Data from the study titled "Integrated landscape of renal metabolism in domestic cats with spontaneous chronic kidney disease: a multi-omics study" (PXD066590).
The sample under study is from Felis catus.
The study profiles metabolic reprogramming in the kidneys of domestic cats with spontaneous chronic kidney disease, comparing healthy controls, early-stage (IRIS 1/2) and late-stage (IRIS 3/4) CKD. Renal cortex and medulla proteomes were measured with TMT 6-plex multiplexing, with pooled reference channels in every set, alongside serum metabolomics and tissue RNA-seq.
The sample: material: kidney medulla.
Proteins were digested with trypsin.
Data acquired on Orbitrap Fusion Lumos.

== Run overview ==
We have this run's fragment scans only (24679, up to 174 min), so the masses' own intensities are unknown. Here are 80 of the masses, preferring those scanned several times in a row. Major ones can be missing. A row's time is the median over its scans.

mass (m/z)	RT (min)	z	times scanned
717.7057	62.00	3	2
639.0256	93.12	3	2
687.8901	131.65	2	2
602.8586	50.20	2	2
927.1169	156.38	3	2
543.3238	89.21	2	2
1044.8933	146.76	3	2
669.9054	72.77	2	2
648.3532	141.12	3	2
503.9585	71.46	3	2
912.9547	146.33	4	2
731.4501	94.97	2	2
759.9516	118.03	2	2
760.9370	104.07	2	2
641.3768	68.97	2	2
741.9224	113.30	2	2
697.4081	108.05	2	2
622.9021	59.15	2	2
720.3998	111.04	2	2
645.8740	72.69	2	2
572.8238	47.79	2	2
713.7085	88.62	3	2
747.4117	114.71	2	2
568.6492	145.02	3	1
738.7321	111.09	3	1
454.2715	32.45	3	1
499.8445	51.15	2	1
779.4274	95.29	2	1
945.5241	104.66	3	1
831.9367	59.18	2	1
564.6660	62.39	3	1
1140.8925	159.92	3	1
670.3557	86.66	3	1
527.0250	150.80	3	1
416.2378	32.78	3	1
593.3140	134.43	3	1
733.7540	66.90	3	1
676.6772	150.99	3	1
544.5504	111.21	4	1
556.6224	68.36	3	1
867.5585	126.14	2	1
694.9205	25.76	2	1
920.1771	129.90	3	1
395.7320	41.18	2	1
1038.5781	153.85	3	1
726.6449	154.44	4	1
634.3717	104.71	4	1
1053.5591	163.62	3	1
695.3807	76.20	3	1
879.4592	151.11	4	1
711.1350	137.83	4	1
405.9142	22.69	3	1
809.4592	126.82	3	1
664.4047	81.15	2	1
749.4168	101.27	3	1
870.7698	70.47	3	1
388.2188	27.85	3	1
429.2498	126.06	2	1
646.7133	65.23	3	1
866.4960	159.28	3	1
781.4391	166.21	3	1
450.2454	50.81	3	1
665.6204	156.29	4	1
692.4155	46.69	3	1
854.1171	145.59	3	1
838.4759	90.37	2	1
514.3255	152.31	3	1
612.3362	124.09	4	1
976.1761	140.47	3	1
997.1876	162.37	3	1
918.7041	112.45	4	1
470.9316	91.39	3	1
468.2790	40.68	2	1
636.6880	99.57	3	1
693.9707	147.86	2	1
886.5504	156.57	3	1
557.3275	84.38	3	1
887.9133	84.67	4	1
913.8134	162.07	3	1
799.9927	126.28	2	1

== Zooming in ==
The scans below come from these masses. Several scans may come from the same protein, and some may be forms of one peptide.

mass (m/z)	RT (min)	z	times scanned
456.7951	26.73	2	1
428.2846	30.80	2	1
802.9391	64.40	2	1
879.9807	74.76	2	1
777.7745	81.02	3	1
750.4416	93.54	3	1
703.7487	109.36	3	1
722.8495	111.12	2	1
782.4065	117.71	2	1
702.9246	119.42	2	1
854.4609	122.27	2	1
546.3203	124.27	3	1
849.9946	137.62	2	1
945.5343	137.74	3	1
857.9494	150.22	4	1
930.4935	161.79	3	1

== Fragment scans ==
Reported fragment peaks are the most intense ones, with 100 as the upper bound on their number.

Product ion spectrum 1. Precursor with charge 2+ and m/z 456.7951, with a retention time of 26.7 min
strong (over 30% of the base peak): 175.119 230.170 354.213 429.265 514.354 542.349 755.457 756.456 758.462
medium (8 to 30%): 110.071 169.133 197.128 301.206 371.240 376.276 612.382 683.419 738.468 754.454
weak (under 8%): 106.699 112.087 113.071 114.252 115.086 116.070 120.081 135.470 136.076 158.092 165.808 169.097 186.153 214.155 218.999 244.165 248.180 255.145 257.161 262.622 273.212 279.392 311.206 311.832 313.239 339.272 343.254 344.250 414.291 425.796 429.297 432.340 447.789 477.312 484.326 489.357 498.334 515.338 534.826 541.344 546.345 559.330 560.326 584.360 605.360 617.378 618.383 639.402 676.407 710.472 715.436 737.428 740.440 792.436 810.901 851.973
Peptide candidates:
- [TMT6plex]-AAGLVPR, probability 40%
- [TMT6plex]-AAGLPVR, probability 40%
These differ by one swap of neighbours.
Ion assignments, assuming the first:
b4	542.349
y1	175.119
b3	429.265
y3-NH3	354.213
whole tag	230.170
a4	514.354
y6	612.382
b6	738.468
int VP	197.128
y3	371.240
int VP-CO	169.133
b1	301.206
y5	541.344
y1-NH3	158.092
a1	273.212
a6	710.472
parent-H2O^2	447.789
y2-NH3	255.145
immonium R-NH3	112.087
y4	484.326
a2	344.250

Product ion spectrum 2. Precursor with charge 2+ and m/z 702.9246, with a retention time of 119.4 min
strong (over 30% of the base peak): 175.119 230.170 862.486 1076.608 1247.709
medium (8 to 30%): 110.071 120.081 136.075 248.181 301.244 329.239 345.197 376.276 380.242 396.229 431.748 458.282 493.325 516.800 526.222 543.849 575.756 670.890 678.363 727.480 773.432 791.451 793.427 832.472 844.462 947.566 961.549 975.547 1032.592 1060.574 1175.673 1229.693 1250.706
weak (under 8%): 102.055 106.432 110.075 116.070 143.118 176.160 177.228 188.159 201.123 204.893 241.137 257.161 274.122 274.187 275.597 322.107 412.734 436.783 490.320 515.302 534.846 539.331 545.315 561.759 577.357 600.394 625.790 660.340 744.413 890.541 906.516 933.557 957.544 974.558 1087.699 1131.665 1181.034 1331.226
Peptide candidates:
- [TMT6plex]-VEGYLAVAVVR, probability 99%
Ion assignments:
whole tag	230.170
b6	862.486
y1	175.119
y10	1076.608
b8	1032.592
y9	947.566
b5	791.451
b7	961.549
immonium Y	136.075
b2	458.282
a1	301.244
b1	329.239
b4	678.363
b5-H2O	773.432
y7	727.480
b9	1131.665
y2-NH3	257.161
y2	274.187
y8	890.541
a7	933.557
b3	515.302
immonium E	102.055

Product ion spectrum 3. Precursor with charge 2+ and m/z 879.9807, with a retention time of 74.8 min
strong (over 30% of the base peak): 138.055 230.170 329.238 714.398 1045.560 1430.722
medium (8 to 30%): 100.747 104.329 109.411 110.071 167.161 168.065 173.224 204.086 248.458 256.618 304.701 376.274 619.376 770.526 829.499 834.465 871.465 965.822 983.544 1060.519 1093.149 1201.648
Peptide candidates:
- [TMT6plex]-VNVGDPNSQWGK[TMT6plex], probability 90%
Ion assignments:
y7	1045.560
b5	714.398
whole tag	230.170
b1	329.238
y11	1430.722
y5	834.465
y1	376.274
parent-NH3^2	871.465
y3	619.376

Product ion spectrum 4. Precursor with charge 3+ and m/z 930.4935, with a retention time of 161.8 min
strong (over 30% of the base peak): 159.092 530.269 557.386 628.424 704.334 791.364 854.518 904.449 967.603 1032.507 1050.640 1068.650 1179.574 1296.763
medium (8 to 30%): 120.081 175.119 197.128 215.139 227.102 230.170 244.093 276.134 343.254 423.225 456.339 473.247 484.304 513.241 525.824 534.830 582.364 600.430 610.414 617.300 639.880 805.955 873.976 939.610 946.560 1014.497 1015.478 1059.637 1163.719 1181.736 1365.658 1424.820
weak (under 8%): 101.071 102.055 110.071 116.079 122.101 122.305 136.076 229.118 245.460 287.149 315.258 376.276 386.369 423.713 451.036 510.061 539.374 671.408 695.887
Peptide candidates:
- [TMT6plex]-LLTAPELTLDQWFQLSSSGPNSR, probability 99%
Ion assignments:
b4	628.424
b6	854.518
y8	791.364
y11	1179.574
y9	904.449
y10	1032.507
b7	967.603
y5	530.269
y7	704.334
b10	1296.763
b3	557.386
b8-H2O	1050.640
immonium W	159.092
b8	1068.650
y6	617.300
b2	456.339
b11	1424.820
b1	343.254
y4	473.247
y12	1365.658
y10-NH3	1015.478
int PE	227.102
b9-H2O	1163.719
whole tag	230.170
int FQ	276.134
y10-H2O	1014.497
b4-H2O	610.414
int LT	215.139
y5-NH3	513.241
int DQ	244.093
immonium F	120.081
b9	1181.736
a4	600.430
y1	175.119
int LT-H2O	197.128
a7	939.610
a1	315.258
b3-H2O	539.374
int LD	229.118
immonium Q	101.071
immonium E	102.055

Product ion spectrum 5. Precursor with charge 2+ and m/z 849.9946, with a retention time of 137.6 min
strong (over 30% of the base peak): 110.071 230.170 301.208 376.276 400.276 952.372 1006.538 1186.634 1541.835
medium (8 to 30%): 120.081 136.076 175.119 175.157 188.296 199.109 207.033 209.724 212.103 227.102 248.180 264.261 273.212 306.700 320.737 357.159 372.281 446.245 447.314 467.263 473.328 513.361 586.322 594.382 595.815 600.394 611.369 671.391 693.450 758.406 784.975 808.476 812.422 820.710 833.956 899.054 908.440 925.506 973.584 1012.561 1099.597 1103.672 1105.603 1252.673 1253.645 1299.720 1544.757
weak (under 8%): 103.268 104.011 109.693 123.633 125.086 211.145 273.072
Peptide candidates:
- [TMT6plex]-AVISSGFDVFAK[TMT6plex], probability 99%
Ion assignments:
whole tag	230.170
b2	400.276
y1	376.276
b8	1006.538
b1	301.208
y9	1186.634
b3	513.361
y10	1299.720
y4	693.450
y2	447.314
y3	594.382
immonium F	120.081
y8	1099.597
b10	1252.673
b4	600.394
a1	273.212
b9	1105.603
y7	1012.561
a2	372.281
y5	808.476

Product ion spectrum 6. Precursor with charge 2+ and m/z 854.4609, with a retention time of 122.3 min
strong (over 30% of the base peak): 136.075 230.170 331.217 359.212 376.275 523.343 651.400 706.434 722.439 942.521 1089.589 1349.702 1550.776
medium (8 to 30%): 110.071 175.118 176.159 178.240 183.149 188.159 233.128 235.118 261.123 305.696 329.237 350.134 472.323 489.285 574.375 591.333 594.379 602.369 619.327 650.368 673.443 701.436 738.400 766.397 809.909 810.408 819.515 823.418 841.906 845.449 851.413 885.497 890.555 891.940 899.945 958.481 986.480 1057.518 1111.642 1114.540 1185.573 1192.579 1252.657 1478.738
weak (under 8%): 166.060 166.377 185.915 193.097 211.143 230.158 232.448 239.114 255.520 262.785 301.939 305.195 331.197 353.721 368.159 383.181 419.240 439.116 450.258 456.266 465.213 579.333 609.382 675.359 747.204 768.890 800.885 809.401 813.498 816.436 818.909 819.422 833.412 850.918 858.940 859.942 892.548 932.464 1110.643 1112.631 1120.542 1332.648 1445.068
Peptide candidates:
- [TMT6plex]-EPYFGYAGAFK[TMT6plex], probability 99%
Ion assignments:
b1	359.212
whole tag	230.170
y10	1349.702
a1	331.217
immonium Y	136.075
y7	942.521
y4	651.400
y1	376.275
y8	1089.589
y5	722.439
y2	523.343
b5	823.418
b6	986.480
parent-H2O^2	845.449
y6	885.497
int PY-CO	233.128
b3	619.327
b4	766.397
a4	738.400
b9	1185.573
b7	1057.518
y3	594.379
b8	1114.540
a3	591.333
a6	958.481
y9	1252.657
int PY	261.123
y10^2	675.359
b2	456.266
b10	1332.648
int YFG	368.159
int PYFG	465.213

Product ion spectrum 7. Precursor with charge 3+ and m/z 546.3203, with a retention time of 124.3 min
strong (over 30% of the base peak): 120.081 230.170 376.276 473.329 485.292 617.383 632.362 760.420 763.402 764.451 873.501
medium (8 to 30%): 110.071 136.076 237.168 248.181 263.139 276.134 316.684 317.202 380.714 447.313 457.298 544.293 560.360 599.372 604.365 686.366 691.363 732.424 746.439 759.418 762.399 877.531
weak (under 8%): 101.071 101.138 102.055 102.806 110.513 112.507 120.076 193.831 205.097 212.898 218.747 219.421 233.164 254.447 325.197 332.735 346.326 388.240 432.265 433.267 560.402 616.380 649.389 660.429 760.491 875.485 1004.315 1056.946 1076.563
Peptide candidates:
- [TMT6plex]-SPAFQLFGSPK[TMT6plex], probability 99%
Ion assignments:
b5	760.420
b3	485.292
immonium F	120.081
y2	473.329
y1	376.276
y4	617.383
b4	632.362
whole tag	230.170
b6	873.501
y5	764.451
y2^2	237.168
a5	732.424
y3	560.360
y5-H2O	746.439
y6	877.531
y4-H2O	599.372
a4	604.365
a3	457.298
int FQ	276.134
b1	317.202
int FG	205.097
immonium Q	101.071

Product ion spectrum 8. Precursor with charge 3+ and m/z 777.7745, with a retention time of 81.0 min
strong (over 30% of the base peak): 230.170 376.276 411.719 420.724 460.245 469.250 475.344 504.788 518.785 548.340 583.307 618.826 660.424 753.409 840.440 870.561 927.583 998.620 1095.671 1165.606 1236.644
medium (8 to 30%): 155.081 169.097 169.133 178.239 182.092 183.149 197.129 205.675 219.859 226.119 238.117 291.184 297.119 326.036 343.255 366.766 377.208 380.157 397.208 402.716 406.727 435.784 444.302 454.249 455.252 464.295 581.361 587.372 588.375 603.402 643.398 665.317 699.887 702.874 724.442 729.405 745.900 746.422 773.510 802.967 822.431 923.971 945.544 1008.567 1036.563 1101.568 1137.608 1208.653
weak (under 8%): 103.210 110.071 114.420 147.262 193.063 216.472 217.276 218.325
Peptide candidates:
- [TMT6plex]-LTHGDSPVEAPAGPLGQVK[TMT6plex], probability 99%
Ion assignments:
y4	660.424
y9	1095.671
b9^2	583.307
y1	376.276
b10^2	618.826
y7	927.583
y6	870.561
b6-H2O^2	411.719
b6^2	420.724
b5	753.409
b7-H2O^2	460.245
b6	840.440
b9	1165.606
b7^2	469.250
y2	475.344
y9^2	548.340
b8^2	518.785
b10	1236.644
y8	998.620
whole tag	230.170
b3	581.361
b5^2	377.208
y3	603.402
y6^2	435.784
y7^2	464.295
int PAG	226.119
b8	1036.563
b6-H2O	822.431
y5	773.510
a8	1008.567
b2	444.302
a9	1137.608
y4-NH3	643.398
int PV	197.129
int PVEA	397.208
b1	343.255
int GP	155.081
a10	1208.653
int PV-CO	169.133
int AP	169.097
b3^2	291.184
b12^2	702.874
immonium H	110.071

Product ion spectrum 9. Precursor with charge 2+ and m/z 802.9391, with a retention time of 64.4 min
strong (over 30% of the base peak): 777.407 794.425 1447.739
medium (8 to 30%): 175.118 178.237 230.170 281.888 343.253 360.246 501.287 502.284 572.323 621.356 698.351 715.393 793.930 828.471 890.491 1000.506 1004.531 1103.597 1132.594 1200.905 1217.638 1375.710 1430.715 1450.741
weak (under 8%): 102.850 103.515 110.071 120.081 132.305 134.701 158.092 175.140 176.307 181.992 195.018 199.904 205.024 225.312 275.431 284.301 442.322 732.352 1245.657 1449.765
Peptide candidates:
- [TMT6plex]-GTNFQLNQLQGR, probability 99%
Ion assignments:
b5	777.407
parent-NH3^2	794.425
whole tag	230.170
b7	1004.531
parent-H2O^2	793.930
y10	1217.638
b8	1132.594
y9	1103.597
b6	890.491
y1	175.118
y6	715.393
b3	502.284
a2	360.246
y6-NH3	698.351
y7	828.471
y1-NH3	158.092
immonium F	120.081

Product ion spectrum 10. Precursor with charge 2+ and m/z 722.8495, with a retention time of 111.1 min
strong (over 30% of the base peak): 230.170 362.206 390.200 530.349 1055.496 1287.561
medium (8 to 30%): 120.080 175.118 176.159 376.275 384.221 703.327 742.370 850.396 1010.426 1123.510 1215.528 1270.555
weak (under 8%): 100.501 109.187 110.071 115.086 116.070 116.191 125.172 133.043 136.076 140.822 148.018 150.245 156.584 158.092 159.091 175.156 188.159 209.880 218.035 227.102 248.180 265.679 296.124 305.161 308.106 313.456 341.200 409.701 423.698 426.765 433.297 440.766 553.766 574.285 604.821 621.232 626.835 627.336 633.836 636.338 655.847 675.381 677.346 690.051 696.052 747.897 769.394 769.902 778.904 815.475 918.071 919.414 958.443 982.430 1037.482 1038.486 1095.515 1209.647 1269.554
Peptide candidates:
- [TMT6plex]-C[Carbamidomethyl]PSEFC[Carbamidomethyl]LFR, probability 99%
Ion assignments:
y8	1055.496
whole tag	230.170
b1	390.200
a1	362.206
b4	703.327
y1	175.118
b6	1010.426
b5	850.396
immonium F	120.080
y5	742.370
b7	1123.510
a6	982.430
y2-NH3	305.161
y7	958.443
immonium C(cam)	133.043
a7	1095.515
y1-NH3	158.092
int PSEFC[Carbamidomethyl]	621.232
y8-H2O isotope	1038.486
y8-H2O	1037.482
int FC[Carbamidomethyl]	308.106
b3	574.285

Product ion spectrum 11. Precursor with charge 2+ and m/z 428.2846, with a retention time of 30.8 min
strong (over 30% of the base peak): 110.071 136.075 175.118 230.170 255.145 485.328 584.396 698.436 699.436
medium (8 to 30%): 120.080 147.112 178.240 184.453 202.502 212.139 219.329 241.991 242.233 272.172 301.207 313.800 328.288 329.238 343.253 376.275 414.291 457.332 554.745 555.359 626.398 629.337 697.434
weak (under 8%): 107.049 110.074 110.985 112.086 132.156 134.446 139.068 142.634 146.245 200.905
Peptide candidates: none found

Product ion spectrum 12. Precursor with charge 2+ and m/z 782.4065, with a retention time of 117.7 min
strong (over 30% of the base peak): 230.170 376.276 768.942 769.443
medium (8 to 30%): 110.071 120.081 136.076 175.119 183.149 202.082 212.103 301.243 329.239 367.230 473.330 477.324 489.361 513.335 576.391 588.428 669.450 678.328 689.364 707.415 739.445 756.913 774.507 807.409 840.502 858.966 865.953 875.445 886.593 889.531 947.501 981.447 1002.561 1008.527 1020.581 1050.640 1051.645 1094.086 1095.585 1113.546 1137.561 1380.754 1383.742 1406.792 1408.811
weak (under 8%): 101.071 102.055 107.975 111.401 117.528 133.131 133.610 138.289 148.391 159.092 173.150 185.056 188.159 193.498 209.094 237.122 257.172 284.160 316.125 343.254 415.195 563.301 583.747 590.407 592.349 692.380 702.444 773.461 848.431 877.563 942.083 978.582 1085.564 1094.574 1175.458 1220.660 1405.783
Peptide candidates:
- SNNVEMDWVLK[TMT6plex], probability 99%
Ion assignments:
whole tag	230.170
y1	376.276
y2	489.361
y6	1020.581
y4	774.507
y3	588.428
b2	202.082
y5	889.531
y6-H2O	1002.561
b3	316.125
immonium W	159.092
immonium E	102.055
b4	415.195
b2-NH3	185.056

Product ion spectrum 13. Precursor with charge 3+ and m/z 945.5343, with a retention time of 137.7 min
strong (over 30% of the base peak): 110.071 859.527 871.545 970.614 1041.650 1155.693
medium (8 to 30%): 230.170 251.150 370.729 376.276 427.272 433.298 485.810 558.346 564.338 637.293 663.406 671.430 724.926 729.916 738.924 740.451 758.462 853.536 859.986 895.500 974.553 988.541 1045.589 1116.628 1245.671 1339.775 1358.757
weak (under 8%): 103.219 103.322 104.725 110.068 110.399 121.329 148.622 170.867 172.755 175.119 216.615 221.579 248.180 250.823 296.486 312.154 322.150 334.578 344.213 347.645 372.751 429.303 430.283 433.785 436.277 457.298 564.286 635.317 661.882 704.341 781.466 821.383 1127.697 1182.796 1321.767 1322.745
Peptide candidates:
- [TMT6plex]-NITLSLVANPSHLEAADPVVMGK[TMT6plex], probability 99%
Ion assignments:
y6	859.527
b6	871.545
immonium H	110.071
b7	970.614
b9	1155.693
b8	1041.650
y3	564.338
b5	758.462
b14^2	859.986
y2	433.298
y4	663.406
y10	1245.671
whole tag	230.170
y7	974.553
b4	671.430
y8	1045.589
y9	1116.628
b6-H2O	853.536
b11	1339.775
b12^2	738.924
b5-H2O	740.451
y1	376.276
b17^2	988.541
b3	558.346
y11	1358.757
b12-H2O^2	729.916
b15^2	895.500
int HL	251.150
b1	344.213
b2	457.298
b11-NH3	1322.745
a9	1127.697
int PSH	322.150
b11-H2O	1321.767
int PSHLEA	635.317
a2	429.303
int DPV	312.154

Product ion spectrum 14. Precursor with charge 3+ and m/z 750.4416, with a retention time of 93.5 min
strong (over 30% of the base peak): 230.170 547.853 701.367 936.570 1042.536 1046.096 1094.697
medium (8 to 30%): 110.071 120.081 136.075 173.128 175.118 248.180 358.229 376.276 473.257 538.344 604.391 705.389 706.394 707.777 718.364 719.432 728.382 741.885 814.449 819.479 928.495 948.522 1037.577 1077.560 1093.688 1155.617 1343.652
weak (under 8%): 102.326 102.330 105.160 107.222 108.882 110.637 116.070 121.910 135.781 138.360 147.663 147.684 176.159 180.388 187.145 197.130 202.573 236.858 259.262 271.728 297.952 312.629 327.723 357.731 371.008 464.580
Peptide candidates:
- [TMT6plex]-QDLDINNIPTYK[TMT6plex]K[TMT6plex], probability 99%
Ion assignments:
y5	1094.697
y5^2	547.853
b4	701.367
whole tag	230.170
b7	1042.536
y1	376.276
b6	928.495
b2	473.257
b5	814.449
b8	1155.617
b1	358.229
int PTYK[TMT6plex]	719.432
immonium Y	136.075
y6^2	604.391

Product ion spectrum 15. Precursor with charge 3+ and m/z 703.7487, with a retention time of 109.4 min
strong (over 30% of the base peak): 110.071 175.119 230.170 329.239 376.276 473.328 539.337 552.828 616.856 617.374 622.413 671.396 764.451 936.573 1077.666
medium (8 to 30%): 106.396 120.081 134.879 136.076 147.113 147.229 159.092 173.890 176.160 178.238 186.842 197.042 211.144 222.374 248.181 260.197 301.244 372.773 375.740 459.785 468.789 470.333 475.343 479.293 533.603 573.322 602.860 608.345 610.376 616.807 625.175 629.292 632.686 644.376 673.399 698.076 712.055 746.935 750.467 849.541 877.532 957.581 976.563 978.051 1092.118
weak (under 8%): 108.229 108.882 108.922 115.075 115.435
Relative to scan 7, this peptide measures about 472.29 Da heavier. The peaks in common include that scan's y1, y2, y5 and y6. Shifted by that mass: that scan's b3 to 957.581 (b5 here).
Peptide candidates:
- [TMT6plex]-DK[TMT6plex]SPAFQLFGSPK[TMT6plex], probability 99%
Ion assignments:
whole tag	230.170
b7^2	616.856
y1	376.276
y5	764.451
y2	473.328
b6^2	552.828
immonium F	120.081
b8^2	673.399
parent-NH3^3	698.076
b7-NH3^2	608.345
y6	877.532
b5^2	479.293
b5	957.581
b9^2	746.935

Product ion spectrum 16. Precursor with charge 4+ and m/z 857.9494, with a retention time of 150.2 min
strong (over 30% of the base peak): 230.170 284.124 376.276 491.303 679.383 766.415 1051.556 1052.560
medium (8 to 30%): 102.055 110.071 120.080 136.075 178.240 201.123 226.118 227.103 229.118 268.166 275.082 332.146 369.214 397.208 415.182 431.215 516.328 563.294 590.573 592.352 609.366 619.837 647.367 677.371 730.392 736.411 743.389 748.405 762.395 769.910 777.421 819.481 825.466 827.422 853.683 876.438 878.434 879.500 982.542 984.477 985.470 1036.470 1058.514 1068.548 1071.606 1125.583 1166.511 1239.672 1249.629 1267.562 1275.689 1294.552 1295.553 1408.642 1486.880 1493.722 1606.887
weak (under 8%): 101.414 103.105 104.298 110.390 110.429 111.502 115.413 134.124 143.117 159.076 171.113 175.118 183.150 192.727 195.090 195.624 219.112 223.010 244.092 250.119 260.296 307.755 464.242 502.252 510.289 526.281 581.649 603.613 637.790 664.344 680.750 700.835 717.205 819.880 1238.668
Peptide candidates:
- GHHVAQLDPLGILDADLDSSVPADIISSTDK[TMT6plex], probability 99%
Ion assignments:
y5	766.415
y1	376.276
int PAD	284.124
y4	679.383
y2	491.303
whole tag	230.170
int PADI	397.208
y3	592.352
b11^2	563.294
y6	879.500
b12^2	619.837
b11	1125.583
int PLG	268.166
y10	1275.689
immonium H	110.071
b10	1068.548
b7	743.389
b4	431.215
int LDAD	415.182
y5-H2O	748.405
b3	332.146
parent-NH3^4	853.683
b5	502.252
b12	1238.668
int PADII	510.289
b2	195.090

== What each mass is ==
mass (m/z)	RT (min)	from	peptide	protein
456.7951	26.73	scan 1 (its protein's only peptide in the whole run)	[TMT6plex]-AAGLVPR (only a guess)	COL23A1, if the peptide is right (rests on one peptide)
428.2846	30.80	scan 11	unknown	-
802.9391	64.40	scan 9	[TMT6plex]-GTNFQLNQLQGR	LTF
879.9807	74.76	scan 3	[TMT6plex]-VNVGDPNSQWGK[TMT6plex]	Complement C2 (A0ABI7YSI3)
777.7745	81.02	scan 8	[TMT6plex]-LTHGDSPVEAPAGPLGQVK[TMT6plex]	ESYT1
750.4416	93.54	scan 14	[TMT6plex]-QDLDINNIPTYK[TMT6plex]K[TMT6plex]	CALB1
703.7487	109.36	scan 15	[TMT6plex]-DK[TMT6plex]SPAFQLFGSPK[TMT6plex]	LTF
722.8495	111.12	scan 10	[TMT6plex]-C[Carbamidomethyl]PSEFC[Carbamidomethyl]LFR	LTF
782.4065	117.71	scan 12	SNNVEMDWVLK[TMT6plex]	HNRNPH1
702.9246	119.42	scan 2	[TMT6plex]-VEGYLAVAVVR	LTF
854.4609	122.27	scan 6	[TMT6plex]-EPYFGYAGAFK[TMT6plex]	LTF
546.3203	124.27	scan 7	[TMT6plex]-SPAFQLFGSPK[TMT6plex]	LTF
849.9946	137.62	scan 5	[TMT6plex]-AVISSGFDVFAK[TMT6plex]	Complement C2 (A0ABI7YSI3)
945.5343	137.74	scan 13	[TMT6plex]-NITLSLVANPSHLEAADPVVMGK[TMT6plex]	OGDH
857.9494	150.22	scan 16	GHHVAQLDPLGILDADLDSSVPADIISSTDK[TMT6plex]	OGDH
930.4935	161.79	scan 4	[TMT6plex]-LLTAPELTLDQWFQLSSSGPNSR	ESYT1

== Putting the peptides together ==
- Scans 2, 6, 7, 9, 10 and 15: 6 peptides of Lactotransferrin (LTF, A0ABI7ZH21). These scans cover residues 120-131, 206-216, 300-312, 449-459 and 644-652 of its 708 residues.
- Scans 3 and 5: 2 peptides of Complement C2 (C2, A0ABI7YSI3). These scans cover residues 733-744 and 751-762 of its 964 residues.
- Scans 4 and 8: 2 peptides of Extended synaptotagmin 1 (ESYT1, A0ABI7ZPZ3). These scans cover residues 564-586 and 958-976 of its 1100 residues.
- Scans 13 and 16: 2 peptides of 2-oxoglutarate dehydrogenase complex component E1 (OGDH, A0ABI7XT75). These scans cover residues 152-182 and 376-398 of its 1034 residues.